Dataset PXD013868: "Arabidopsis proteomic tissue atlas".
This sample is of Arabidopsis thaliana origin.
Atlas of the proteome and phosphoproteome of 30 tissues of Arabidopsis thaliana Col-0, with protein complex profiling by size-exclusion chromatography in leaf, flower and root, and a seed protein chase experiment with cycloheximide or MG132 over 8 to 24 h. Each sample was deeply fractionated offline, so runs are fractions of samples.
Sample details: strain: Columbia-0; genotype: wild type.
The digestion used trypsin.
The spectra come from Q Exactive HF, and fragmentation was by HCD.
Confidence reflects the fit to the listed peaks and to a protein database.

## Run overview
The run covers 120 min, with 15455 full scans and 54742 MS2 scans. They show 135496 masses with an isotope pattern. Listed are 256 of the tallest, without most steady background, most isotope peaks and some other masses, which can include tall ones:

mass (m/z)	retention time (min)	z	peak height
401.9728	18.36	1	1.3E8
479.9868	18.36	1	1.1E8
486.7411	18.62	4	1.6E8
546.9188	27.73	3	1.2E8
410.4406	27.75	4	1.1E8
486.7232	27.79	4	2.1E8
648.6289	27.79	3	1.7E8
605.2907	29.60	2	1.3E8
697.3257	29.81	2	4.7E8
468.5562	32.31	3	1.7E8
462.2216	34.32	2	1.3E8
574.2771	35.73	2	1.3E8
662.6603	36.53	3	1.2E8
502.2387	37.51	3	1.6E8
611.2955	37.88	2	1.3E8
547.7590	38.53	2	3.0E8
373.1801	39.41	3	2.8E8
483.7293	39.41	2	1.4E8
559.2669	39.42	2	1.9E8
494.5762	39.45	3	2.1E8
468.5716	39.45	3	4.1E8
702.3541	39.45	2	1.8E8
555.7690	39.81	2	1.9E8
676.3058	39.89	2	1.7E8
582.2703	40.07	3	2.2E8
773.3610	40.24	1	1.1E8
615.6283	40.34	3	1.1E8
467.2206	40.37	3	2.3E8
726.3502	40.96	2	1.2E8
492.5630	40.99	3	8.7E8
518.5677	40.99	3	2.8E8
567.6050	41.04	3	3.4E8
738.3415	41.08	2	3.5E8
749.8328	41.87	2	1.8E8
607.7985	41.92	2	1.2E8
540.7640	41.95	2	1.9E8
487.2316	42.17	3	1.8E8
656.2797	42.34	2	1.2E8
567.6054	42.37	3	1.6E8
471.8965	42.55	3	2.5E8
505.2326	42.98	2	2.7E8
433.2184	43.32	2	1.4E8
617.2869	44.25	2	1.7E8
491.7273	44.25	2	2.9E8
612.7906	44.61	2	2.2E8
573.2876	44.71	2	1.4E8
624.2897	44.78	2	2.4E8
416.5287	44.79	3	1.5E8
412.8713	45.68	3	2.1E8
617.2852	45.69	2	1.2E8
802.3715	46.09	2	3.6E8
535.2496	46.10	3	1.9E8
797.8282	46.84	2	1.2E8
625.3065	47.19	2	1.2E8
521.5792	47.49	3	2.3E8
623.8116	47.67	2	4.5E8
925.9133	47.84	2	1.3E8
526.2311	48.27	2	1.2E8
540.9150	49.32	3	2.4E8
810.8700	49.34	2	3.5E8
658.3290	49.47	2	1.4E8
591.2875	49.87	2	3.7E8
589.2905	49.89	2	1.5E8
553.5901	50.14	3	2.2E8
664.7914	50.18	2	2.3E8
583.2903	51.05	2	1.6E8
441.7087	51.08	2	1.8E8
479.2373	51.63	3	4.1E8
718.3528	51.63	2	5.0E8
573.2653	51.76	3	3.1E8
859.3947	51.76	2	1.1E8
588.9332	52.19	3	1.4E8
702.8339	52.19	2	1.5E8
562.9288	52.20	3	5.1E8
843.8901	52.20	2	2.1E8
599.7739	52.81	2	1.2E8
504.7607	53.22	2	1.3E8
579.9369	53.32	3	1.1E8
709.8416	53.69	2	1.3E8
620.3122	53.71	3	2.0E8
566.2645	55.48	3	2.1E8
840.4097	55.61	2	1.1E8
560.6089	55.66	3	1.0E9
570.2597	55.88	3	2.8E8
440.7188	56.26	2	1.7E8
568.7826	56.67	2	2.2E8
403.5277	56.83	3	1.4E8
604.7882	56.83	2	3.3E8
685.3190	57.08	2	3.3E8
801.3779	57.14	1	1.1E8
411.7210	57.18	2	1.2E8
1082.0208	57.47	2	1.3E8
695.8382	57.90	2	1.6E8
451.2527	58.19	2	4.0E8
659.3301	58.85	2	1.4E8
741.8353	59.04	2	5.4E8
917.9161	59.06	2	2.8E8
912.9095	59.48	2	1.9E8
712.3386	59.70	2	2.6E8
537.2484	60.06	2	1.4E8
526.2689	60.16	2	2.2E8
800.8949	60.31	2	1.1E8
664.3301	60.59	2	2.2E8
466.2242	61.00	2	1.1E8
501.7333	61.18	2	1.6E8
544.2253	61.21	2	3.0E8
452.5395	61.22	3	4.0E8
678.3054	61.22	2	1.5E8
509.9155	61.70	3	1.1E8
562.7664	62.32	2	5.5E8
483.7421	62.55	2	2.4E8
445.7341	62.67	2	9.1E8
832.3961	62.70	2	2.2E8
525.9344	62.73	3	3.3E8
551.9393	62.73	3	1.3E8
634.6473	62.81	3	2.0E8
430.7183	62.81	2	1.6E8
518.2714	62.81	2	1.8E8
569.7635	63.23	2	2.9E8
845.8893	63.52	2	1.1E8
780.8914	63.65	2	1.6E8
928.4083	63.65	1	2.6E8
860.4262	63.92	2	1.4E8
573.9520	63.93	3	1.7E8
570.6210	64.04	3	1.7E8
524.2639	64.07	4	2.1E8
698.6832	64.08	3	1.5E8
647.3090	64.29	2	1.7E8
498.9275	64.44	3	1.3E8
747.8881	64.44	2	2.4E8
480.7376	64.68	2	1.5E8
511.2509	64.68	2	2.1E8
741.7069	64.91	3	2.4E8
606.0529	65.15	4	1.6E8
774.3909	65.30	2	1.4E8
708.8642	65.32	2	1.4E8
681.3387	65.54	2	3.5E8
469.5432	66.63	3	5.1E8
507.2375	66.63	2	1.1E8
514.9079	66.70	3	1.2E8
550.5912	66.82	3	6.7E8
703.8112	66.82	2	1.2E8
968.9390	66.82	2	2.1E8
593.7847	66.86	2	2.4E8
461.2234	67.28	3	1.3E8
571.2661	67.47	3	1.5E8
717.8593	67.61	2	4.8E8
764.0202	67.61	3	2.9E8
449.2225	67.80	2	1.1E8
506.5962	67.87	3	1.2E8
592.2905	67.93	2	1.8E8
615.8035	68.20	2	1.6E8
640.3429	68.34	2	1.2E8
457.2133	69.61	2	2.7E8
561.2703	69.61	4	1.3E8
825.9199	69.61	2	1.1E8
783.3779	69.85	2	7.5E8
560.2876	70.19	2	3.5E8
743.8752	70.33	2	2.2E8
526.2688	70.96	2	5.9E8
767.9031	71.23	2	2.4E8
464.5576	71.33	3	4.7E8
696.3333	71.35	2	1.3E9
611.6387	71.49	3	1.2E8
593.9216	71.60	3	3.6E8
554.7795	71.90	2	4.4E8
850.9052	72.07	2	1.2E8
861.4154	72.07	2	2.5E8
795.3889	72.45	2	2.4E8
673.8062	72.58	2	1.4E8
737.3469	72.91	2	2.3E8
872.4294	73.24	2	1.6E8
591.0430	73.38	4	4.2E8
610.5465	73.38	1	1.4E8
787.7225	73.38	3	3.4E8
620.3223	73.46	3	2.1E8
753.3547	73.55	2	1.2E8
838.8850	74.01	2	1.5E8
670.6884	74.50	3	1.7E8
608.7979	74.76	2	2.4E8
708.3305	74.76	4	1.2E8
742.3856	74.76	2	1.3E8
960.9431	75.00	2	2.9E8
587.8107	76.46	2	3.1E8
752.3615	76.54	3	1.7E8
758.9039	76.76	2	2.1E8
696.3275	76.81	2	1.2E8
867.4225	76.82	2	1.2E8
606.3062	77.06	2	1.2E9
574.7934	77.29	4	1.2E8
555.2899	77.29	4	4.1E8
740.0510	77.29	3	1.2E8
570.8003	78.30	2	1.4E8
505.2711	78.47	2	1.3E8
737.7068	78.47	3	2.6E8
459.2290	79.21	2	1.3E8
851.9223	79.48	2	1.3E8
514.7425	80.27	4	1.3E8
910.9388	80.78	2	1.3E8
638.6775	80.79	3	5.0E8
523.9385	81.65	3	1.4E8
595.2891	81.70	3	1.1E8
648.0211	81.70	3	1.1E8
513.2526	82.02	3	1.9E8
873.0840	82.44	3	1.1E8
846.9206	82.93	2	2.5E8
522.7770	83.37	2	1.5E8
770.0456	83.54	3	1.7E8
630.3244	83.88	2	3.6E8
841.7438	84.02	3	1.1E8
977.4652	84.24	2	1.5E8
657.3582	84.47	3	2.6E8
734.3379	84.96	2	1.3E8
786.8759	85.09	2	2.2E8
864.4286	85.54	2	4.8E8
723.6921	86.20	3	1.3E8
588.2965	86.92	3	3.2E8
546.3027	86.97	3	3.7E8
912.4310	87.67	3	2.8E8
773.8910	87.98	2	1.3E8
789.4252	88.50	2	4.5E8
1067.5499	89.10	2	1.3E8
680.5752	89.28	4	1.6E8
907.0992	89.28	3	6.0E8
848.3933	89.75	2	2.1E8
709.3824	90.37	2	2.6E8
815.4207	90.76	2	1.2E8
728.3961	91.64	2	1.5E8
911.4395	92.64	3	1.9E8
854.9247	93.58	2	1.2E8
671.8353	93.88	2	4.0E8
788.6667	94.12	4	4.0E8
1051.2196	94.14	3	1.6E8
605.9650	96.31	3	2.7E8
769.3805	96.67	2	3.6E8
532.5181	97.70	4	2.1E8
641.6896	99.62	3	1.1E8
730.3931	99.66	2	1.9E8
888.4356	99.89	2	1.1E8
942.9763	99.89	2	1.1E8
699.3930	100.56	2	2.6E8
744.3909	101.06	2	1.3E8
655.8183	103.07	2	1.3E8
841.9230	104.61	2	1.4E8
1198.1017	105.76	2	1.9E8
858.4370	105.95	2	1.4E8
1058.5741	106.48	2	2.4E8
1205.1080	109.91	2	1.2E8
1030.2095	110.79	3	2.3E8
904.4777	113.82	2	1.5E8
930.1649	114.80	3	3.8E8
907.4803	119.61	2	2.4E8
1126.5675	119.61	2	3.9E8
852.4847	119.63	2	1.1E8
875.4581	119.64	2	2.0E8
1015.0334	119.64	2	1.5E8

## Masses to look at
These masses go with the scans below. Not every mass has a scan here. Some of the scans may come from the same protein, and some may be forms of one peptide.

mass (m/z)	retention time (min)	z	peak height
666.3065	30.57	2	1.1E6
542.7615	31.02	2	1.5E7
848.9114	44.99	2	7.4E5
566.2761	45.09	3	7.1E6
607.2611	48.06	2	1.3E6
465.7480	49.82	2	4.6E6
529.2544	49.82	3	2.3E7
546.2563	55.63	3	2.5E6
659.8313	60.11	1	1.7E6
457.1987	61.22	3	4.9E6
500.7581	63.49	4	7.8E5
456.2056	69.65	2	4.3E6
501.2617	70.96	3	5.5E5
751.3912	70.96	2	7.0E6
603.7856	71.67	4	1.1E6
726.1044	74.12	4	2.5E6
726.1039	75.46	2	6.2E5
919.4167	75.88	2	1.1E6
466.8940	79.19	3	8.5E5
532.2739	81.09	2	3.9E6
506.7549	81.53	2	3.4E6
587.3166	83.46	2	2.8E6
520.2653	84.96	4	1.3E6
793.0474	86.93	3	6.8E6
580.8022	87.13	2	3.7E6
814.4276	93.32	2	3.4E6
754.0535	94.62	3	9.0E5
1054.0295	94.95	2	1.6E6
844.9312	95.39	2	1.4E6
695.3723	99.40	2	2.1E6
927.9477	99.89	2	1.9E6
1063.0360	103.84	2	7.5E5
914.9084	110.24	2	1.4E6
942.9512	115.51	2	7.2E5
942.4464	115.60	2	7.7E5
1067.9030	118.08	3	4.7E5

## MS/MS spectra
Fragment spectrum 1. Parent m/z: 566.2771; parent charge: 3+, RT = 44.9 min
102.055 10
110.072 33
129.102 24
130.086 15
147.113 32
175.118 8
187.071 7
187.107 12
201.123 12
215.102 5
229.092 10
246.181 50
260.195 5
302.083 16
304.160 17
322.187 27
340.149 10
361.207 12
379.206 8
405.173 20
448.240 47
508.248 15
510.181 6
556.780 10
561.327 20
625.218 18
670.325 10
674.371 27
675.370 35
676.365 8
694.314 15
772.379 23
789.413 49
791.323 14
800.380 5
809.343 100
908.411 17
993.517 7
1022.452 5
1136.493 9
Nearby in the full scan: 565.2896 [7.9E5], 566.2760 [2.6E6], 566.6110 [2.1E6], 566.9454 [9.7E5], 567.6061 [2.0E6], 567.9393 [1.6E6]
Best match: ALHGEGEDVNNLSDVK, 99%
Source protein: Vacuolar protein sorting-associated protein 9A (VPS9A, Q9LT31)
Interpreted peaks: y1 = 147.11 | y2 = 246.18 | y3 = 361.21 | y4 = 448.24 | y5 = 561.33 | y6 = 675.37 | y7 = 789.41 | b3 = 322.19 | b4 = 379.21 | b5 = 508.25 | b7 = 694.31 | b8 = 809.34 | b8++ = 405.17 | b9 = 908.41 | b10 = 1022.45 | b11 = 1136.49 | y1-H2O = 129.10 | y1-NH3 = 130.09 | y7-NH3 = 772.38 | b8-H2O = 791.32 | int GE = 187.07 | int DV-CO = 187.11 | int LS = 201.12 | int DV = 215.10 | int NN = 229.09 | E immonium = 102.06 | H immonium = 110.07

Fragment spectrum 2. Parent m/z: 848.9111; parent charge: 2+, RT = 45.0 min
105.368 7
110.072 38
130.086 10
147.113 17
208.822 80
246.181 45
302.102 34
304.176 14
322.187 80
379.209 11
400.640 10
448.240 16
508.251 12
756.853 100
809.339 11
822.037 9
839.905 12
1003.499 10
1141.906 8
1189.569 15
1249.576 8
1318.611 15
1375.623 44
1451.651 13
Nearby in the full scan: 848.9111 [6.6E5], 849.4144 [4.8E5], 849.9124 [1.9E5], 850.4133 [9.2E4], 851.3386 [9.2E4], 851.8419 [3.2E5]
Same neutral mass as scan 1, at another charge and at about the same time. The peaks in common include that scan's b3, b4, b5, b8, y1, y2 and y4.
Best match: ALHGEGEDVNNLSDVK, 99%
Source protein: Vacuolar protein sorting-associated protein 9A (VPS9A, Q9LT31)
Interpreted peaks: y1 = 147.11 | y2 = 246.18 | y4 = 448.24 | y9 = 1003.50 | y11 = 1189.57 | y12 = 1318.61 | y13 = 1375.62 | y14++ = 756.85 | b3 = 322.19 | b4 = 379.21 | b5 = 508.25 | b8 = 809.34 | b12 = 1249.58 | b14 = 1451.65 | y1-NH3 = 130.09 | b3-H2O = 304.18 | prec-H2O++ = 839.91 | H immonium = 110.07

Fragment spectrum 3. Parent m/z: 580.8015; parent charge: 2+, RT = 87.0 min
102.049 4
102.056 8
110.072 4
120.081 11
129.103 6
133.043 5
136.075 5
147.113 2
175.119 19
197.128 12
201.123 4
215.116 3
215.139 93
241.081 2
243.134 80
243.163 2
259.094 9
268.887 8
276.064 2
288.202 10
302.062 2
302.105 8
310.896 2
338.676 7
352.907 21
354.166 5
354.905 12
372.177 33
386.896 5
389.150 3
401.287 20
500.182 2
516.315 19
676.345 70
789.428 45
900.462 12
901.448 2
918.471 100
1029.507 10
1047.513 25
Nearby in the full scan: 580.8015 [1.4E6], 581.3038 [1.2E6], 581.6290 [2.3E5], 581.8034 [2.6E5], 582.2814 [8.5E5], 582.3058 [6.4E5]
Best match: LEEIC(cam)DLLR, 99%
Source protein: Protein MODIFIED TRANSPORT TO THE VACUOLE 1 (MTV1, Q9C5H4)
Interpreted peaks: y1 = 175.12 | y2 = 288.20 | y3 = 401.29 | y4 = 516.32 | y5 = 676.35 | y5++ = 338.68 | y6 = 789.43 | y7 = 918.47 | y8 = 1047.51 | b2 = 243.13 | b3 = 372.18 | y7-H2O = 900.46 | y7-NH3 = 901.45 | y8-H2O = 1029.51 | b3-H2O = 354.17 | a2 = 215.14 | int EE-H2O = 241.08 | int EE = 259.09 | int C(cam)D = 276.06 | int IC(cam)D = 389.15 | E immonium = 102.06 | C(cam) immonium = 133.04

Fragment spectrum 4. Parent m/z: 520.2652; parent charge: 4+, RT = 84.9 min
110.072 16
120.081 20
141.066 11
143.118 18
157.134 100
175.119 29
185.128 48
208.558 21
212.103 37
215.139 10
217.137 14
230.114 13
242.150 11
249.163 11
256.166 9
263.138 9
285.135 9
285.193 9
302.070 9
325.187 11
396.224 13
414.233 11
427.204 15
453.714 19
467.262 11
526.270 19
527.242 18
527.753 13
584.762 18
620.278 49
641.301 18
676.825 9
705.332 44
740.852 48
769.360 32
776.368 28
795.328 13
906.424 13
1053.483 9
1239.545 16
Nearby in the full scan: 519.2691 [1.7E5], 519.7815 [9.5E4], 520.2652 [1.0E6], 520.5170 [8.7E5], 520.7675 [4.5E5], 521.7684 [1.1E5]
Best match: ALGTALAAGIADFHQDVHDR, 99%
Source protein: Beta-adaptin-like protein A (BETAA-AD, Q9LDK9)
Interpreted peaks: y1 = 175.12 | y3 = 427.20 | y4 = 526.27 | y5 = 641.30 | y6 = 769.36 | y7 = 906.42 | y7++ = 453.71 | y8 = 1053.48 | y8++ = 527.24 | y9++ = 584.76 | y10 = 1239.55 | y10++ = 620.28 | y11++ = 676.83 | y12++ = 705.33 | y13++ = 740.85 | y14++ = 776.37 | b2 = 185.13 | b3 = 242.15 | b5 = 414.23 | b4-H2O = 325.19 | b5-H2O = 396.22 | a2 = 157.13 | int GTA-H2O = 212.10 | int GTA = 230.11 | int ALA = 256.17 | int FH = 285.14 | H immonium = 110.07 | F immonium = 120.08

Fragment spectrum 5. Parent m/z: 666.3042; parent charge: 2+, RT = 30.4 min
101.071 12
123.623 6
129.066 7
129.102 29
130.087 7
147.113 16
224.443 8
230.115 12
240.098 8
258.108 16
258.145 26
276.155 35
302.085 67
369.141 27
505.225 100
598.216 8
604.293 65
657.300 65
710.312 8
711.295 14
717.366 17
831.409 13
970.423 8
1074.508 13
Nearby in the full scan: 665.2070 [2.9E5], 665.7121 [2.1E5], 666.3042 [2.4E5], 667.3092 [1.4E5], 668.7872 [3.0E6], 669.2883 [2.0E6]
Best match: QEQDNIVGGDEK, 99%
Source protein: DNA topoisomerase (At4g31210, F4JRX3)
Interpreted peaks: y1 = 147.11 | y2 = 276.16 | y5 = 505.23 | y6 = 604.29 | y10 = 1074.51 | b2 = 258.11 | y1-H2O = 129.10 | y1-NH3 = 130.09 | y2-H2O = 258.15 | b2-H2O = 240.10 | b3-NH3 = 369.14 | b5-NH3 = 598.22 | b6-H2O = 710.31 | b6-NH3 = 711.30 | a1 = 101.07 | a2 = 230.12 | prec-H2O++ = 657.30

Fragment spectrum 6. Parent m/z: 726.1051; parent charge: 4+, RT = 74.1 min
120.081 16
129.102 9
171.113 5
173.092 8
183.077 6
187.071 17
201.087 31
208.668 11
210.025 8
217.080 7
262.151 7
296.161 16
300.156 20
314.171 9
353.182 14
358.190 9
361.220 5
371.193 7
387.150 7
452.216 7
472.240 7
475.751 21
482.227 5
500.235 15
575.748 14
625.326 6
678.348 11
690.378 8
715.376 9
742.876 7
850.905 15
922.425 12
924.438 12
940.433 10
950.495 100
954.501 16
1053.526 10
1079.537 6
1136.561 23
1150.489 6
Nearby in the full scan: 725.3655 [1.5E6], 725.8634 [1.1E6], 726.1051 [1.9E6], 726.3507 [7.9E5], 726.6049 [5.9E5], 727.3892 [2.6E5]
Best match: ETAHETISAIFSEEN(deam)GTKPAAPESINR at M+1, 90%
Source protein: Protein MODIFIED TRANSPORT TO THE VACUOLE 1 (MTV1, Q9C5H4)
Interpreted peaks: y6 = 715.38 | y6++ = 358.19 | y9 = 954.50 | y13++ = 678.35 | y14++ = 742.88 | y16++ = 850.91 | y17++ = 924.44 | b9 = 940.43 | b10 = 1053.53 | b9-H2O = 922.43 | F immonium = 120.08

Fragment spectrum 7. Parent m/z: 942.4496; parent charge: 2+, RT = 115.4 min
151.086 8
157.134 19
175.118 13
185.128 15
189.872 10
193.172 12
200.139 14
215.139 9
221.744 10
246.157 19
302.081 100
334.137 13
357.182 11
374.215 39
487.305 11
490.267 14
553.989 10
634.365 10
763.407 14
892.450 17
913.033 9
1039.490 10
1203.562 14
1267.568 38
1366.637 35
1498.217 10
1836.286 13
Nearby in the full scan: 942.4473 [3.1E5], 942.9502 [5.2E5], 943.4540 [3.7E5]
Best match: AIEGFVNNM(ox)EEFLQAR, 99%
Source protein: Cyclin-H1-1 (CYCH1-1, Q8W5S1)
Interpreted peaks: y1 = 175.12 | y2 = 246.16 | y3 = 374.22 | y5 = 634.37 | y6 = 763.41 | y7 = 892.45 | y8 = 1039.49 | y10 = 1267.57 | y11 = 1366.64 | b2 = 185.13 | a2 = 157.13 | int EGF = 334.14

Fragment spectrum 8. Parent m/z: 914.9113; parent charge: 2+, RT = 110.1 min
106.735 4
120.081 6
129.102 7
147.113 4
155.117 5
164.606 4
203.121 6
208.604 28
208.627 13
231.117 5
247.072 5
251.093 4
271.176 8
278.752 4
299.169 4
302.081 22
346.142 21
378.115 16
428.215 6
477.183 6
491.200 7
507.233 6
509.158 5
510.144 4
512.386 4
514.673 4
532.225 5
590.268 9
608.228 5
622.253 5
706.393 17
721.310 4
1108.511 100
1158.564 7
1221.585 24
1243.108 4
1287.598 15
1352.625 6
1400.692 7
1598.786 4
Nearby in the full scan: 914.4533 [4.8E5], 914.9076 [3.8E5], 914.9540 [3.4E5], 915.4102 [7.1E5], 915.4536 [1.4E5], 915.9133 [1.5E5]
Best match: VMDMMLPEFLDC(cam)TAR, 99%
Source protein: RNA recognition motif (RRM)-containing protein (ATSPEN2, F4JRD9)
Interpreted peaks: y4 = 507.23 | y5 = 622.25 | y9 = 1108.51 | y10 = 1221.59 | y11 = 1352.63 | b2 = 231.12 | b3 = 346.14 | b4 = 477.18 | b5 = 608.23 | b6 = 721.31 | a2 = 203.12 | int MD = 247.07 | int MDM = 378.12 | int DMML = 491.20 | int MDMM = 509.16 | F immonium = 120.08

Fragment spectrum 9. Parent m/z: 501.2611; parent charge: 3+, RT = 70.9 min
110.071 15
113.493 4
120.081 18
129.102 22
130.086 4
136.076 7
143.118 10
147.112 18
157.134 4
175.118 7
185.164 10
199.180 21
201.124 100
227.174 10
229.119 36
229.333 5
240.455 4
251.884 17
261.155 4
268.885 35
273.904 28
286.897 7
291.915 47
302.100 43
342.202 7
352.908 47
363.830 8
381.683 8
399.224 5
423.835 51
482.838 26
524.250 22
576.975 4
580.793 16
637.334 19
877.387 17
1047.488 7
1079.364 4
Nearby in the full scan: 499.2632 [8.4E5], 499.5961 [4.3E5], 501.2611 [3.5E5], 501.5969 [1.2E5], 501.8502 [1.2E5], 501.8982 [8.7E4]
Best match: DLLLGIDEKDENK, 99%
Source protein: Beta-adaptin-like protein A (BETAA-AD, Q9LDK9)
Interpreted peaks: y1 = 147.11 | y2 = 261.16 | y6++ = 381.68 | y7 = 877.39 | y9 = 1047.49 | y9++ = 524.25 | y10++ = 580.79 | y11++ = 637.33 | b2 = 229.12 | b3 = 342.20 | y1-H2O = 129.10 | y1-NH3 = 130.09 | a2 = 201.12 | int LGID = 399.22

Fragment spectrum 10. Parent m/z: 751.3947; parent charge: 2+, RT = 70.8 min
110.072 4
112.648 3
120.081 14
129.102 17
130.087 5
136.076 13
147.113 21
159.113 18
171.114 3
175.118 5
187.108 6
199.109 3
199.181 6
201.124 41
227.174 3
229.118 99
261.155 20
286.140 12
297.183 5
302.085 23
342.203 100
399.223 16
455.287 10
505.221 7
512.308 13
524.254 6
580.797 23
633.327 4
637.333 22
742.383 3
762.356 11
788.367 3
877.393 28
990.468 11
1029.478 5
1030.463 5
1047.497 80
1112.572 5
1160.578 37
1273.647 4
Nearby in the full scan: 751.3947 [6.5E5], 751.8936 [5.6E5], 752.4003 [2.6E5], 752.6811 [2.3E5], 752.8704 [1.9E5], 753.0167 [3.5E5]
The same neutral mass as scan 9, in a different charge state and at about the same time. The peaks in common include that scan's b3, y1, y2, y7, y9, y9++, y10++ and y11++.
Best match: DLLLGIDEKDENK, 90%
Source protein: Beta-adaptin-like protein A (BETAA-AD, Q9LDK9)
Interpreted peaks: y1 = 147.11 | y2 = 261.16 | y4 = 505.22 | y5 = 633.33 | y6 = 762.36 | y7 = 877.39 | y8 = 990.47 | y9 = 1047.50 | y9++ = 524.25 | y10 = 1160.58 | y10++ = 580.80 | y11 = 1273.65 | y11++ = 637.33 | b2 = 229.12 | b3 = 342.20 | b4 = 455.29 | b5 = 512.31 | b10 = 1112.57 | y1-H2O = 129.10 | y1-NH3 = 130.09 | y9-H2O = 1029.48 | y9-NH3 = 1030.46 | a2 = 201.12 | prec-H2O++ = 742.38 | int LG = 171.11 | int LL-CO = 199.18 | int LL = 227.17 | int GID = 286.14 | int LGID = 399.22

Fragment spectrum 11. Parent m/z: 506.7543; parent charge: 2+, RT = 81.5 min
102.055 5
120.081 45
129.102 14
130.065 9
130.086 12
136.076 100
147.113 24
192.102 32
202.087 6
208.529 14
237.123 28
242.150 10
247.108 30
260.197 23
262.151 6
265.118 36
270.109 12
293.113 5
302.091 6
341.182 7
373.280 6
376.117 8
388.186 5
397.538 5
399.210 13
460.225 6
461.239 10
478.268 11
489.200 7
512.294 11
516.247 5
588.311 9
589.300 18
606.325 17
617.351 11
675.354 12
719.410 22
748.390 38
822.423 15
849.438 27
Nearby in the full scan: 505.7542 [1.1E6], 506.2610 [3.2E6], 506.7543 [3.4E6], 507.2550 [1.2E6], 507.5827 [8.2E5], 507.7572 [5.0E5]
Best match: YTMEDLLK, 99%
Source protein: Protein kinase domain-containing protein (At1g10850, A0A178WAS3)
Interpreted peaks: y1 = 147.11 | y2 = 260.20 | y3 = 373.28 | y5 = 617.35 | y6 = 748.39 | y7 = 849.44 | b2 = 265.12 | y1-H2O = 129.10 | y1-NH3 = 130.09 | b2-H2O = 247.11 | a2 = 237.12 | int MED = 376.12 | int MEDL = 489.20 | E immonium = 102.06 | Y immonium = 136.08

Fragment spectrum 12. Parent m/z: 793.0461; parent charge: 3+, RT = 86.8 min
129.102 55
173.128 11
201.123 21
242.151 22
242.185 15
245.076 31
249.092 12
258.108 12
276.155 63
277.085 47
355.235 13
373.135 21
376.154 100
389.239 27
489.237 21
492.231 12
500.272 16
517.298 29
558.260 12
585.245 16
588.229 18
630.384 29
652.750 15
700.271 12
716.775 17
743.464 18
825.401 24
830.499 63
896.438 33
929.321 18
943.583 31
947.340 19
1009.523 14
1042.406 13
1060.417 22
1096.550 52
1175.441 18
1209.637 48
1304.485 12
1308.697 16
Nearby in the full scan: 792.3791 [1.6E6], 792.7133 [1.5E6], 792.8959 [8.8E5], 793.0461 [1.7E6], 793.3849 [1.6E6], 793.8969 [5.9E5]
Best match: TSC(cam)HVDC(cam)SIDEQLSLIQLKE at M+2, 99%
Source protein: Small nuclear ribonucleoprotein family protein (At4g18372, F4JQU9)
Interpreted peaks: y2 = 276.16 | y3 = 389.24 | y4 = 517.30 | y5 = 630.38 | y6 = 743.46 | y7 = 830.50 | y8 = 943.58 | b5 = 585.25 | b6 = 700.27 | b8 = 947.34 | b9 = 1060.42 | b10 = 1175.44 | b10++ = 588.23 | b11 = 1304.49 | b11++ = 652.75 | b12++ = 716.78 | y4-NH3 = 500.27 | b8-H2O = 929.32 | b9-H2O = 1042.41 | int SI-CO = 173.13 | int SI = 201.12 | int QL = 242.15 | int LK = 242.19 | int DE = 245.08 | int EQ = 258.11 | int LIQ = 355.24 | int DEQ = 373.14

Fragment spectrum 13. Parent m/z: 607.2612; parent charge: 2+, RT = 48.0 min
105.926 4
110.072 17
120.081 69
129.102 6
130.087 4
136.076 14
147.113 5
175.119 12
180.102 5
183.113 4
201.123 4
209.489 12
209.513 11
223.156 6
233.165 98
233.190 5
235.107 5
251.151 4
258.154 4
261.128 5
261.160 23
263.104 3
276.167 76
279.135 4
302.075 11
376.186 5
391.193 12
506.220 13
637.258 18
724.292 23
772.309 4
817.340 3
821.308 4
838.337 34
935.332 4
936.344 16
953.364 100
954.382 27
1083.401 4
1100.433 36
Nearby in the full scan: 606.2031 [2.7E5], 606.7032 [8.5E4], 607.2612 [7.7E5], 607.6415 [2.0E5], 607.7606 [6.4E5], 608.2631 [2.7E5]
Best match: IFDNSMDDTR, 99%
Source protein: WD repeat-containing protein WDS homolog (WDS, Q9FND4)
Interpreted peaks: y1 = 175.12 | y2 = 276.17 | y3 = 391.19 | y4 = 506.22 | y5 = 637.26 | y6 = 724.29 | y7 = 838.34 | y8 = 953.36 | y9 = 1100.43 | b2 = 261.16 | b3 = 376.19 | y2-H2O = 258.15 | y7-NH3 = 821.31 | y8-NH3 = 936.34 | y9-NH3 = 1083.40 | a2 = 233.17 | int FD-CO = 235.11 | int FD = 263.10 | F immonium = 120.08

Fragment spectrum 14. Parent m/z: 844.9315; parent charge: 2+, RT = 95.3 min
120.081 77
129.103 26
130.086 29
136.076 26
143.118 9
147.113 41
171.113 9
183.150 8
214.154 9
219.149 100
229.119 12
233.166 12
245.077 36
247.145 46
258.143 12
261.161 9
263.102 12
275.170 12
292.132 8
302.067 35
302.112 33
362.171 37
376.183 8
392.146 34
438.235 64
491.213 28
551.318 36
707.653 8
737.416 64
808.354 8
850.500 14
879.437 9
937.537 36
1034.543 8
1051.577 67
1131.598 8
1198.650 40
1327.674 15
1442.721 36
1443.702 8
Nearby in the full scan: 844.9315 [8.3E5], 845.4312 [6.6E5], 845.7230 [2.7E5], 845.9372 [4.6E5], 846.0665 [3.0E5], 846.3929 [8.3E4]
Best match: VFDEFNSLSVIYQK, 99%
Source protein: Beta-adaptin-like protein A (BETAA-AD, Q9LDK9)
Interpreted peaks: y1 = 147.11 | y2 = 275.17 | y3 = 438.24 | y4 = 551.32 | y6 = 737.42 | y7 = 850.50 | y8 = 937.54 | y9 = 1051.58 | y10 = 1198.65 | y11 = 1327.67 | y12 = 1442.72 | b2 = 247.15 | b3 = 362.17 | b4 = 491.21 | y1-H2O = 129.10 | y1-NH3 = 130.09 | y2-NH3 = 258.14 | y9-NH3 = 1034.54 | a2 = 219.15 | int DE = 245.08 | int FD = 263.10 | int FDE = 392.15 | F immonium = 120.08 | Y immonium = 136.08

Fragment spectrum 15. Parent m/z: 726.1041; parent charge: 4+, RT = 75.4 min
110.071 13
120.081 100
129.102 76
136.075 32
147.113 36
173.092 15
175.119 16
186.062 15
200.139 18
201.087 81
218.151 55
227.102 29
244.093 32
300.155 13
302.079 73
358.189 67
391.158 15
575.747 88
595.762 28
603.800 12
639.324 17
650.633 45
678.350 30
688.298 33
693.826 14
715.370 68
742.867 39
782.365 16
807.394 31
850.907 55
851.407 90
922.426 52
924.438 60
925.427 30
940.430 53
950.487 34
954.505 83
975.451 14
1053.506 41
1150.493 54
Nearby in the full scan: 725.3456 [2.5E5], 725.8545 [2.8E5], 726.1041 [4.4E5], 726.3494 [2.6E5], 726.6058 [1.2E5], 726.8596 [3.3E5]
Best match: ETAHETISAIFSEEN(deam)GTKPAAPESINR at M+1, 90%
Source protein: Protein MODIFIED TRANSPORT TO THE VACUOLE 1 (MTV1, Q9C5H4)
Interpreted peaks: y1 = 175.12 | y6 = 715.37 | y6++ = 358.19 | y9 = 954.51 | y13++ = 678.35 | y14++ = 742.87 | y15++ = 807.39 | y16++ = 850.91 | y17++ = 924.44 | b7 = 782.37 | b9 = 940.43 | b10 = 1053.51 | b9-H2O = 922.43 | int TA = 173.09 | int PE = 227.10 | H immonium = 110.07 | F immonium = 120.08 | y16++ isotope = 851.41

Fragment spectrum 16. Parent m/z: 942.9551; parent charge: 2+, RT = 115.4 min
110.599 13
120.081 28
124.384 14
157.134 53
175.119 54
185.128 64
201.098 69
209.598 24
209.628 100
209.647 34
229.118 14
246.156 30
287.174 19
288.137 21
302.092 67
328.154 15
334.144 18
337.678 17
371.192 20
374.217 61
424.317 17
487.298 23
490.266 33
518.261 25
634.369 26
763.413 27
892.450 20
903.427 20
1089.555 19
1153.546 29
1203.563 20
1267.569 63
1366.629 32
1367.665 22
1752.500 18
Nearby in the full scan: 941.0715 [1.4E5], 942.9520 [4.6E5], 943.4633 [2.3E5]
Best match: AIEGFVNNM(ox)EEFLQAR at M+1, 99%
Source protein: Cyclin-H1-1 (CYCH1-1, Q8W5S1)
Interpreted peaks: y1 = 175.12 | y2 = 246.16 | y3 = 374.22 | y4 = 487.30 | y5 = 634.37 | y6 = 763.41 | y7 = 892.45 | y10 = 1267.57 | y11 = 1366.63 | b2 = 185.13 | b4 = 371.19 | b5 = 518.26 | a2 = 157.13 | a5 = 490.27 | F immonium = 120.08

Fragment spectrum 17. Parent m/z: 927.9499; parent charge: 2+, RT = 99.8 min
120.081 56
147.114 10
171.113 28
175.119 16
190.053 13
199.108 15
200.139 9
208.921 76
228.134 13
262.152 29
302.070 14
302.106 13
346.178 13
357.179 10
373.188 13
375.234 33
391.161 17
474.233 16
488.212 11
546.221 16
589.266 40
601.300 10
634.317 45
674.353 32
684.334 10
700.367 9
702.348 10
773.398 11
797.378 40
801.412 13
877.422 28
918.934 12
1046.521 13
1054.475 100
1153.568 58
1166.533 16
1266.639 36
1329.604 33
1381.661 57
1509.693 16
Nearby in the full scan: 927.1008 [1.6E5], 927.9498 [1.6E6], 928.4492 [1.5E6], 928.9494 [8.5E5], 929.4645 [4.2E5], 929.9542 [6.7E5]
Best match: TPFQDLVQEYGSDISR, 99%
Source protein: Protein kinase domain-containing protein (At1g10850, A0A178WAS3)
Interpreted peaks: y1 = 175.12 | y2 = 262.15 | y3 = 375.23 | y6 = 634.32 | y7 = 797.38 | y9 = 1054.48 | y10 = 1153.57 | y11 = 1266.64 | y12 = 1381.66 | y13 = 1509.69 | y15++ = 877.42 | b2 = 199.11 | b3 = 346.18 | b4 = 474.23 | b5 = 589.27 | b6 = 702.35 | b7 = 801.41 | b6-H2O = 684.33 | a2 = 171.11 | a6 = 674.35 | prec-H2O++ = 918.93 | int VQ-CO = 200.14 | int VQ = 228.13 | int QDL = 357.18 | int PFQ = 373.19 | int FQD = 391.16 | int PFQD = 488.21 | int PFQDL = 601.30 | int PFQDLV = 700.37 | F immonium = 120.08

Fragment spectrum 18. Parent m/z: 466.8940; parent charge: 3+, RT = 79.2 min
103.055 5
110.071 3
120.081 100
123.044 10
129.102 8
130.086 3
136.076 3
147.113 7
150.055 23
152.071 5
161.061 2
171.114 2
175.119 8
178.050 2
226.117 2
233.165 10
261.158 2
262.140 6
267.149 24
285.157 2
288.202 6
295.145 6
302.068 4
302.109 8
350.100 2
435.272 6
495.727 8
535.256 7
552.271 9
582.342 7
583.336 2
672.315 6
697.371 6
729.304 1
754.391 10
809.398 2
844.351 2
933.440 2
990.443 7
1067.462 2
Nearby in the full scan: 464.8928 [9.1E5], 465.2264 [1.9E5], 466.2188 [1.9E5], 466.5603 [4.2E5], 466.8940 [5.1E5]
Best match: FFLGNFHC(cam)IDK at M+1, 99%
Source protein: Small nuclear ribonucleoprotein family protein (At4g18372, F4JQU9)
Interpreted peaks: y1 = 147.11 | y2 = 262.14 | y4 = 535.26 | y5 = 672.32 | y8 = 990.44 | y8++ = 495.73 | y9++ = 552.27 | b2 = 295.15 | y1-H2O = 129.10 | y1-NH3 = 130.09 | a2 = 267.15 | int LG = 171.11 | int FL-CO = 233.17 | int FL = 261.16 | int LGN = 285.16 | H immonium = 110.07 | F immonium = 120.08

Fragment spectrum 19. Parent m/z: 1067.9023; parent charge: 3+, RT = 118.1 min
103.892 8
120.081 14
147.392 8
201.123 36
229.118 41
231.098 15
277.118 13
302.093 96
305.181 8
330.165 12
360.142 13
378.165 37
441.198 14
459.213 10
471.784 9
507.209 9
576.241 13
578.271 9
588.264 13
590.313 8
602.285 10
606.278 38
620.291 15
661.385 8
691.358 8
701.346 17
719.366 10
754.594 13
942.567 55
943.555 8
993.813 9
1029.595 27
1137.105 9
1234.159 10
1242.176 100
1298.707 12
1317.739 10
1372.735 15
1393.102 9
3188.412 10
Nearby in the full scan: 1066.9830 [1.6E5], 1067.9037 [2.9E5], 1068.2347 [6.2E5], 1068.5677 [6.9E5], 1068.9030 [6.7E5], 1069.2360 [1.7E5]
Best match: VETEFLPLYTNHGIGLTTWSPLASGVLTGK, 90%
Source protein: Probable voltage-gated potassium channel subunit beta (KAB1, O23016)
Interpreted peaks: y3 = 305.18 | y7 = 661.39 | y10 = 942.57 | y10++ = 471.78 | y11 = 1029.60 | y22++ = 1137.11 | y24++ = 1242.18 | y25++ = 1298.71 | b2 = 229.12 | b3 = 330.17 | b4 = 459.21 | b5 = 606.28 | b6 = 719.37 | b4-H2O = 441.20 | b5-H2O = 588.26 | b6-H2O = 701.35 | a2 = 201.12 | int ET = 231.10 | int EF = 277.12 | int ETE = 360.14 | int TEF = 378.17 | int ETEF = 507.21 | F immonium = 120.08

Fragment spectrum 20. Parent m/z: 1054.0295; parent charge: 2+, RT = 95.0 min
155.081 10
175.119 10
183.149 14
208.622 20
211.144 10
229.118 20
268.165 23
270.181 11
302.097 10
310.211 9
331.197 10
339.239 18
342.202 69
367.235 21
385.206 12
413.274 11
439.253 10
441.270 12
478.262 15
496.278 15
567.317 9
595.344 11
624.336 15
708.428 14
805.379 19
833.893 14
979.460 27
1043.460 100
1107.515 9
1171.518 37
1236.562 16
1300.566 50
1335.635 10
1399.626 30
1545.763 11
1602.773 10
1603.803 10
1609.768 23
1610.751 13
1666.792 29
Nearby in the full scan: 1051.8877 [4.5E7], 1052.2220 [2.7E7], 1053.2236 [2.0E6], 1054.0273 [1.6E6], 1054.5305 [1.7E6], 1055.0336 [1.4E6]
Best match: LDLVGPIVEQPEYNM(ox)FAR, 99%
Source protein: Probable voltage-gated potassium channel subunit beta (KAB1, O23016)
Interpreted peaks: y1 = 175.12 | y8 = 1043.46 | y9 = 1171.52 | y10 = 1300.57 | y11 = 1399.63 | y13 = 1609.77 | y13++ = 805.38 | y14 = 1666.79 | y14++ = 833.89 | b2 = 229.12 | b3 = 342.20 | b4 = 441.27 | b6 = 595.34 | b7 = 708.43 | y8-CH4SO = 979.46 | y9-CH4SO = 1107.52 | y10-CH4SO = 1236.56 | y11-CH4SO = 1335.64 | y13-CH4SO = 1545.76 | a4 = 413.27 | int GP = 155.08 | int PI-CO = 183.15 | int PI = 211.14 | int GPI = 268.17 | int LVG = 270.18 | int PIV = 310.21 | int LVGP = 367.24 | int DLVG = 385.21 | int PIVE = 439.25 | int PIVEQ = 567.32

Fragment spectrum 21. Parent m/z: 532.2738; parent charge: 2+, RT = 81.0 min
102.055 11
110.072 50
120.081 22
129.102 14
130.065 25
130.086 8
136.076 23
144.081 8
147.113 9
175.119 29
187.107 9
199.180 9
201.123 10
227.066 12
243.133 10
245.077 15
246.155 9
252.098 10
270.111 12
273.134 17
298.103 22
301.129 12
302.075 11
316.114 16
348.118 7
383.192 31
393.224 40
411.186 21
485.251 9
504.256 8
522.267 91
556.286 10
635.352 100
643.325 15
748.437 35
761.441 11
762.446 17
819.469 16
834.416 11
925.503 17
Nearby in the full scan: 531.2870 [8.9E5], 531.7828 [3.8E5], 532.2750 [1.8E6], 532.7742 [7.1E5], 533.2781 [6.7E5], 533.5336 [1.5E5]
Best match: EN(deam)ALLEFAR, 95%
Source protein: Cysteine proteinase inhibitor 6 (CYS6, Q8H0X6)
Interpreted peaks: y1 = 175.12 | y2 = 246.16 | y3 = 393.22 | y4 = 522.27 | y5 = 635.35 | y6 = 748.44 | y7 = 819.47 | b2 = 245.08 | b3 = 316.11 | y4-H2O = 504.26 | b2-H2O = 227.07 | b3-H2O = 298.10 | b4-H2O = 411.19 | a1 = 102.06 | int LE = 243.13 | F immonium = 120.08

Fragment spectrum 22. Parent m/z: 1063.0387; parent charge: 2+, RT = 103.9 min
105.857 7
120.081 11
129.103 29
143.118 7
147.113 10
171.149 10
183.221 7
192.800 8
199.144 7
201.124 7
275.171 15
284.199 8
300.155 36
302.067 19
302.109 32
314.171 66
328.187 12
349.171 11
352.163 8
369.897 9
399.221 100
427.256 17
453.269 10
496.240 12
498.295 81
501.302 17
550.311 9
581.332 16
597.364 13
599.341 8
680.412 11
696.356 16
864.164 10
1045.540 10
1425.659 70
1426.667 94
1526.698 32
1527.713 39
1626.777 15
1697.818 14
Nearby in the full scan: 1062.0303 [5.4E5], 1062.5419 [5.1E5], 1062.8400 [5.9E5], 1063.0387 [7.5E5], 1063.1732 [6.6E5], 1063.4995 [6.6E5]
Best match: VVDLAVTPDGESMITVFSDK at M+2, 99%
Source protein: WD repeat-containing protein WDS homolog (WDS, Q9FND4)
Interpreted peaks: y1 = 147.11 | y3 = 349.17 | y4 = 496.24 | y6 = 696.36 | y13 = 1425.66 | y14 = 1526.70 | b2 = 199.14 | b3 = 314.17 | b4 = 427.26 | b5 = 498.30 | b6 = 597.36 | y1-H2O = 129.10 | a2 = 171.15 | int LAV = 284.20 | int DLA = 300.16 | int VDL = 328.19 | int VDLA = 399.22 | F immonium = 120.08 | y13 isotope = 1426.67 | y14 isotope = 1527.71

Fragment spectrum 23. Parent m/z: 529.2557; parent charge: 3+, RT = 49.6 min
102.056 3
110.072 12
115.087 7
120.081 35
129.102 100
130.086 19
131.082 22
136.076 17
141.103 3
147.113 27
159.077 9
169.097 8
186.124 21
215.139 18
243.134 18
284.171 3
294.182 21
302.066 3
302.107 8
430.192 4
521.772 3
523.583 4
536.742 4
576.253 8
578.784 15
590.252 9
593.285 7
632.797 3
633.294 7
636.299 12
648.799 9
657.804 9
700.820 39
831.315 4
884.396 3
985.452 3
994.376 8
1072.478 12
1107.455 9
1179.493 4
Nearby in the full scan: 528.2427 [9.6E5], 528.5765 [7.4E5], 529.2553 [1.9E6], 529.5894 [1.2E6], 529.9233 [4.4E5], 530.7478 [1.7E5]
Best match: GKEDDRGEEYLFK, 99%
Source protein: Ras-related protein RABA5b (RABA5B, Q9SRS5)
Interpreted peaks: y1 = 147.11 | y2 = 294.18 | y9++ = 578.78 | y10++ = 636.30 | y11++ = 700.82 | b2 = 186.12 | b4 = 430.19 | b10 = 1179.49 | b10++ = 590.25 | y1-H2O = 129.10 | y1-NH3 = 130.09 | b2-NH3 = 169.10 | prec-NH3+++ = 523.58 | E immonium = 102.06 | F immonium = 120.08 | Y immonium = 136.08

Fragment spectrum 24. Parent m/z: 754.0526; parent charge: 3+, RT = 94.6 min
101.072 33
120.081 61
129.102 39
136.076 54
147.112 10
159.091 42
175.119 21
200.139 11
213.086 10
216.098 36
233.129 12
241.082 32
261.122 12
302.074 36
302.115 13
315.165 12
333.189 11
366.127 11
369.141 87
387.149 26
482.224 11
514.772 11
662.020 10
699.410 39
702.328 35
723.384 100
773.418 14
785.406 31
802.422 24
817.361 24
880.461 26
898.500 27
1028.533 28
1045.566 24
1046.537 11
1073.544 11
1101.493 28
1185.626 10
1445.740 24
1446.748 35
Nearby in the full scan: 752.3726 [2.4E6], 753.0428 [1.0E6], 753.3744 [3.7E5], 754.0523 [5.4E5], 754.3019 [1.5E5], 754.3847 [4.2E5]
Best match: EEQLSQVPYLNGVFHETLR at M+1, 90%
Source protein: Ent-kaurene oxidase, chloroplastic (KO, Q93ZB2)
Interpreted peaks: y1 = 175.12 | y6 = 802.42 | y10 = 1185.63 | y12 = 1445.74 | y12++ = 723.38 | y15++ = 880.46 | b3 = 387.15 | y6-NH3 = 785.41 | b2-H2O = 241.08 | b3-H2O = 369.14 | b4-H2O = 482.22 | int SQ = 216.10 | int PY-CO = 233.13 | int PY = 261.12 | int SQV = 315.17 | Q immonium = 101.07 | F immonium = 120.08 | Y immonium = 136.08 | y12 isotope = 1446.75

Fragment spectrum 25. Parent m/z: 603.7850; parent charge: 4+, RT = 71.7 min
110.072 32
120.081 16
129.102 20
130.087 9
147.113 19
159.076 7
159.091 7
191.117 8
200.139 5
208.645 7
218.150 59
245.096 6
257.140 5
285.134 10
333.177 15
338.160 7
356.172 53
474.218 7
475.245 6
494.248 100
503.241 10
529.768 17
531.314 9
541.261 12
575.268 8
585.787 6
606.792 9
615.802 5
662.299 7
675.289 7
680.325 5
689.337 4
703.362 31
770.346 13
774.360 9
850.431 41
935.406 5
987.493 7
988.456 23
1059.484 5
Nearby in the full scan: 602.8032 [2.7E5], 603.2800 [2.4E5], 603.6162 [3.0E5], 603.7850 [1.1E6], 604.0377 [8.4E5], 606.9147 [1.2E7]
Best match: HTLESHQNPVSFVSWSPDDTK at M+1, 90%
Source protein: WD repeat-containing protein WDS homolog (WDS, Q9FND4)
Interpreted peaks: y1 = 147.11 | y5 = 575.27 | y6 = 662.30 | y8 = 935.41 | b8++ = 474.22 | b11++ = 615.80 | b12++ = 689.34 | y1-H2O = 129.10 | y1-NH3 = 130.09 | b11-H2O++ = 606.79 | b12-H2O++ = 680.33 | H immonium = 110.07 | F immonium = 120.08 | W immonium = 159.09

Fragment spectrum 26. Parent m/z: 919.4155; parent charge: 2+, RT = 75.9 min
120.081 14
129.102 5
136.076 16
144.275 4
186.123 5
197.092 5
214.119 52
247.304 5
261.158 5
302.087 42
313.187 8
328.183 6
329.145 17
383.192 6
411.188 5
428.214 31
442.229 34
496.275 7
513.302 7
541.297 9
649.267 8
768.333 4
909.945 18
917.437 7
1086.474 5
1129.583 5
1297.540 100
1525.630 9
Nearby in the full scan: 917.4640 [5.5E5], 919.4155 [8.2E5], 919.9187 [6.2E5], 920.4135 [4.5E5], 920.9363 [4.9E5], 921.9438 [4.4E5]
Best match: VNVDLPNGADSDDFTMK, 90%
Source protein: Ubiquitin-related modifier 1 homolog 1 (URM1-1, A0MDQ1)
Interpreted peaks: y12 = 1297.54 | y12++ = 649.27 | y14 = 1525.63 | b2 = 214.12 | b3 = 313.19 | b4 = 428.21 | b5 = 541.30 | y1-H2O = 129.10 | b2-NH3 = 197.09 | b4-NH3 = 411.19 | a2 = 186.12 | a5 = 513.30 | int NVD = 329.15 | int NVDL = 442.23 | F immonium = 120.08

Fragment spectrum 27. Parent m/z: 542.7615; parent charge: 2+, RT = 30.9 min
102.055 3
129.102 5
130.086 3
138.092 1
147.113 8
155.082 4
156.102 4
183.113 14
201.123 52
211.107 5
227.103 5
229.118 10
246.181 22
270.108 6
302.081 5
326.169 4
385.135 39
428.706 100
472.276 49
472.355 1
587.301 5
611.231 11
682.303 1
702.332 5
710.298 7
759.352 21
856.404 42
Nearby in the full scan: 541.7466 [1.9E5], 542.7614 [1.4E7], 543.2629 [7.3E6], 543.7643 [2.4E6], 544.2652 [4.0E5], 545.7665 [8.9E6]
Best match: EVPGDDPEVK, 99%
Source protein: Cysteine proteinase inhibitor 6 (CYS6, Q8H0X6)
Interpreted peaks: y1 = 147.11 | y2 = 246.18 | y4 = 472.28 | y5 = 587.30 | y6 = 702.33 | y7 = 759.35 | y8 = 856.40 | y8++ = 428.71 | b2 = 229.12 | b3 = 326.17 | b7 = 710.30 | y1-H2O = 129.10 | y1-NH3 = 130.09 | b2-H2O = 211.11 | a1 = 102.06 | a2 = 201.12 | a7 = 682.30 | int PG = 155.08 | int PE = 227.10 | int PGD = 270.11 | int PGDD = 385.14 | int PGDDPE = 611.23

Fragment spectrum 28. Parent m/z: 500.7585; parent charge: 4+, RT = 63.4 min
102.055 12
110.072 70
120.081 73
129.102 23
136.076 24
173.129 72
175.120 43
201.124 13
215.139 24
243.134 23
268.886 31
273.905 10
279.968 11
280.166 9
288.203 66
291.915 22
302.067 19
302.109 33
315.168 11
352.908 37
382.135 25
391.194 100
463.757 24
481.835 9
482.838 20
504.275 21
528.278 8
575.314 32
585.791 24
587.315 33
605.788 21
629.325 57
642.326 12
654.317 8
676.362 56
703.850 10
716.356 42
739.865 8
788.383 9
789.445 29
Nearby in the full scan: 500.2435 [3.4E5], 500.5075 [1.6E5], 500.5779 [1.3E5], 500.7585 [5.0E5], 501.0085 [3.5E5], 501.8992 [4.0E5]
Best match: SLRTEEIDEHLTAISER at M+1, 99%
Source protein: Proteasome subunit alpha type-6-B (PAA2, O81147)
Interpreted peaks: y1 = 175.12 | y3 = 391.19 | y4 = 504.28 | y5 = 575.31 | y6 = 676.36 | y7 = 789.45 | y8++ = 463.76 | y9++ = 528.28 | y10++ = 585.79 | y11++ = 642.33 | b2 = 201.12 | b5 = 587.32 | b6 = 716.36 | b10++ = 605.79 | b12-H2O++ = 703.85 | b13-NH3++ = 739.87 | a2 = 173.13 | int LT = 215.14 | int EI = 243.13 | int DEH = 382.14 | E immonium = 102.06 | H immonium = 110.07

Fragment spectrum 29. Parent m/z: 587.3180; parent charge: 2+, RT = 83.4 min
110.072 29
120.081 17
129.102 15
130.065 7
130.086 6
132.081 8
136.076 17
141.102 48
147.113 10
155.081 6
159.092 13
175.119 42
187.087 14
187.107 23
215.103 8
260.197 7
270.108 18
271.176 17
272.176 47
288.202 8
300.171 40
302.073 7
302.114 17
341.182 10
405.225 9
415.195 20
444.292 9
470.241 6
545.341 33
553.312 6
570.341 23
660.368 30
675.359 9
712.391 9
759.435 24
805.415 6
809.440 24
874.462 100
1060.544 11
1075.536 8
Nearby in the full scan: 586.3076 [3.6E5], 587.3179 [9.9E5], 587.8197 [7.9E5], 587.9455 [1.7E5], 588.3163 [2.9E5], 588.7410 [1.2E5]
Best match: LWDVDTGVLR, 99%
Source protein: WD repeat-containing protein WDS homolog (WDS, Q9FND4)
Interpreted peaks: y1 = 175.12 | y2 = 288.20 | y4 = 444.29 | y5 = 545.34 | y6 = 660.37 | y7 = 759.44 | y8 = 874.46 | y9 = 1060.54 | b2 = 300.17 | b3 = 415.20 | y2-NH3 = 271.18 | a2 = 272.18 | int DV-CO = 187.11 | int DV = 215.10 | int WD = 302.11 | W immonium = 159.09

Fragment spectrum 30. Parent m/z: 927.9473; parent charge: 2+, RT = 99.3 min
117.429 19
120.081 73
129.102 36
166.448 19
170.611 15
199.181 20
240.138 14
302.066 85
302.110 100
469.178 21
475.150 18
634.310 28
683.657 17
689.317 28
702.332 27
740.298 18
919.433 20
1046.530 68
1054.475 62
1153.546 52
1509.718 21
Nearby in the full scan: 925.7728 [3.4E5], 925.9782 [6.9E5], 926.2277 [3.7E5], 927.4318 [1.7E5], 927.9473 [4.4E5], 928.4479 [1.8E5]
Same precursor as scan 17. The peaks in common include scan 17's b6, y6, y9, y10 and y13.
Best match: TPFQDLVQEYGSDISR, 90%
Source protein: Protein kinase domain-containing protein (At1g10850, A0A178WAS3)
Interpreted peaks: y6 = 634.31 | y9 = 1054.48 | y10 = 1153.55 | y13 = 1509.72 | b6 = 702.33 | prec-NH3++ = 919.43 | F immonium = 120.08

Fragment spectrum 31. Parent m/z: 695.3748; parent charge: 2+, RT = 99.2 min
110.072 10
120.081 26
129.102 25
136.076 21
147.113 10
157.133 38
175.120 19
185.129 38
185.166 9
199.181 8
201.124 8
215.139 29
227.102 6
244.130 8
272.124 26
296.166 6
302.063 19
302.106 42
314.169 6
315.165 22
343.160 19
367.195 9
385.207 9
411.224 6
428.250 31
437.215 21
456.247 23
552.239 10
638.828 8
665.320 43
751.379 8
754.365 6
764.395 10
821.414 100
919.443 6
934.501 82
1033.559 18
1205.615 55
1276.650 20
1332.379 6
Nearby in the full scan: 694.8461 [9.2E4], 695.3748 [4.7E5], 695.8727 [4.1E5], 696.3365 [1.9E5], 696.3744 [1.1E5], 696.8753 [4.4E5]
Best match: IAN(deam)GVLGVIDFDR, 98%
Source protein: Cyclin-H1-1 (CYCH1-1, Q8W5S1)
Interpreted peaks: y1 = 175.12 | y3 = 437.22 | y4 = 552.24 | y5 = 665.32 | y6 = 764.40 | y7 = 821.41 | y8 = 934.50 | y9 = 1033.56 | y11 = 1205.62 | y12 = 1276.65 | y12++ = 638.83 | b2 = 185.13 | b5 = 456.25 | a2 = 157.13 | a5 = 428.25 | int N(deam)GV = 272.12 | int AN(deam)GV = 343.16 | int N(deam)GVL = 385.21 | F immonium = 120.08

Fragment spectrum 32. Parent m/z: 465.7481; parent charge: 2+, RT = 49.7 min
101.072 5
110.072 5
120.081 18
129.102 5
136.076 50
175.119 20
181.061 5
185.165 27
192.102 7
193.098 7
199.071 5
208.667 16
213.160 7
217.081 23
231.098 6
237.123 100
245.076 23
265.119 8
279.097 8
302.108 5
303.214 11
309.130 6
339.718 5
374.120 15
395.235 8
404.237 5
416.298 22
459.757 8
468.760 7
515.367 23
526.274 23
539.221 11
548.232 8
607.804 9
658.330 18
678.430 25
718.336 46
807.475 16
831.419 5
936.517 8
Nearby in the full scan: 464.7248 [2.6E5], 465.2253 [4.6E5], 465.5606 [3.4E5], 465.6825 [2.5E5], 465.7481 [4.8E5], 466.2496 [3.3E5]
Best match: VLGIDEER, 98%
Source protein: Proteasome subunit alpha type-6-B (PAA2, O81147)
Interpreted peaks: y1 = 175.12 | y4 = 548.23 | y6 = 718.34 | y7 = 831.42 | b2 = 213.16 | a2 = 185.17

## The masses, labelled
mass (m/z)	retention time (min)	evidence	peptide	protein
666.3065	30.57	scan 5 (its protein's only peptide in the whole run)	QEQDNIVGGDEK	DNA topoisomerase (F4JRX3) (rests on one peptide)
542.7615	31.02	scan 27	EVPGDDPEVK	CYS6
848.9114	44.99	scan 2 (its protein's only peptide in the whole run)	ALHGEGEDVNNLSDVK	VPS9A (rests on one peptide)
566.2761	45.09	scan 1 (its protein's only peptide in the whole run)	ALHGEGEDVNNLSDVK	VPS9A (rests on one peptide)
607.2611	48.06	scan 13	IFDNSMDDTR	WDS
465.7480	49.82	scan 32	VLGIDEER	PAA2
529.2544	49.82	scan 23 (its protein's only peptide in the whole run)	GKEDDRGEEYLFK	RABA5B (rests on one peptide)
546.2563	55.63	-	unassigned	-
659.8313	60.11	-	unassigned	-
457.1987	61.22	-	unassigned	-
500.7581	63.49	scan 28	SLRTEEIDEHLTAISER at M+1	PAA2
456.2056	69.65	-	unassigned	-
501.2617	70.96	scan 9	DLLLGIDEKDENK	BETAA-AD
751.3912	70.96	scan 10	DLLLGIDEKDENK	BETAA-AD
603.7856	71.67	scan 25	HTLESHQNPVSFVSWSPDDTK at M+1	WDS
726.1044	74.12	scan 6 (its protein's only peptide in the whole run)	ETAHETISAIFSEEN(deam)GTKPAAPESINR at M+1	MTV1 (rests on one peptide)
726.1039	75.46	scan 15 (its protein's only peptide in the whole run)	ETAHETISAIFSEEN(deam)GTKPAAPESINR at M+1	MTV1 (rests on one peptide)
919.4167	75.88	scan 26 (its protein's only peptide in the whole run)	VNVDLPNGADSDDFTMK	URM1-1 (rests on one peptide)
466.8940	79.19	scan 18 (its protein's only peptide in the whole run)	FFLGNFHC(cam)IDK at M+1	Small nuclear ribonucleoprotein family protein (F4JQU9) (rests on one peptide)
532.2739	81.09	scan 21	EN(deam)ALLEFAR	CYS6
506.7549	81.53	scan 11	YTMEDLLK	Protein kinase domain-containing protein (A0A178WAS3)
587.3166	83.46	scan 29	LWDVDTGVLR	WDS
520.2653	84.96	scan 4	ALGTALAAGIADFHQDVHDR	BETAA-AD
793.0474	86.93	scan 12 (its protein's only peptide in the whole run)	TSC(cam)HVDC(cam)SIDEQLSLIQLKE at M+2	Small nuclear ribonucleoprotein family protein (F4JQU9) (rests on one peptide)
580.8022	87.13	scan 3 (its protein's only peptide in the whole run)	LEEIC(cam)DLLR	MTV1 (rests on one peptide)
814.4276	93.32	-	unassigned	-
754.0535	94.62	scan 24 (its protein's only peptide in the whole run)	EEQLSQVPYLNGVFHETLR at M+1	KO (rests on one peptide)
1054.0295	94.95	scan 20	LDLVGPIVEQPEYNM(ox)FAR	KAB1
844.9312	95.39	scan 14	VFDEFNSLSVIYQK	BETAA-AD
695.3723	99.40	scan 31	IAN(deam)GVLGVIDFDR	CYCH1-1
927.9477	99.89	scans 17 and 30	TPFQDLVQEYGSDISR	Protein kinase domain-containing protein (A0A178WAS3)
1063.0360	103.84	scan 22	VVDLAVTPDGESMITVFSDK at M+2	WDS
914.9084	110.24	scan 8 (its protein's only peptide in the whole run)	VMDMMLPEFLDC(cam)TAR	ATSPEN2 (rests on one peptide)
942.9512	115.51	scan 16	AIEGFVNNM(ox)EEFLQAR at M+1	CYCH1-1
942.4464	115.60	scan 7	AIEGFVNNM(ox)EEFLQAR	CYCH1-1
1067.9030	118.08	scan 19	VETEFLPLYTNHGIGLTTWSPLASGVLTGK	KAB1

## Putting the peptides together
- Scans 3, 6 and 15: 2 peptides of Protein MODIFIED TRANSPORT TO THE VACUOLE 1 (MTV1, Q9C5H4). These scans cover residues 33-41 and 120-146 of its 690 residues.
- Scans 4, 9, 10 and 14: 3 peptides of Beta-adaptin-like protein A (BETAA-AD, Q9LDK9). These scans cover residues 523-542, 583-596 and 641-653 of its 841 residues.
- Scans 7, 16 and 31: 2 peptides of Cyclin-H1-1 (CYCH1-1, Q8W5S1). These scans cover residues 180-195 and 237-249 of its 336 residues.
- Scans 11, 17 and 30: 2 peptides of Protein kinase domain-containing protein (At1g10850, A0A178WAS3). These scans cover residues 350-357 and 556-571 of its 663 residues.
- Scans 12 and 18: 2 peptides of Small nuclear ribonucleoprotein family protein (At4g18372, F4JQU9). These scans cover residues 44-54 and 93-112 of its 112 residues.
- Scans 13, 22, 25 and 29: 4 peptides of WD repeat-containing protein WDS homolog (WDS, Q9FND4). These scans cover residues 75-84, 263-283, 295-304 and 360-379 of its 523 residues.
- Scans 19 and 20: 2 peptides of Probable voltage-gated potassium channel subunit beta (KAB1, O23016). These scans cover residues 169-186 and 189-218 of its 328 residues.
- Scans 21 and 27: 2 peptides of Cysteine proteinase inhibitor 6 (CYS6, Q8H0X6). These scans cover residues 67-75 and 149-158 of its 234 residues.
- Scans 28 and 32: 2 peptides of Proteasome subunit alpha type-6-B (PAA2, O81147). These scans cover residues 140-147 and 229-245 of its 246 residues.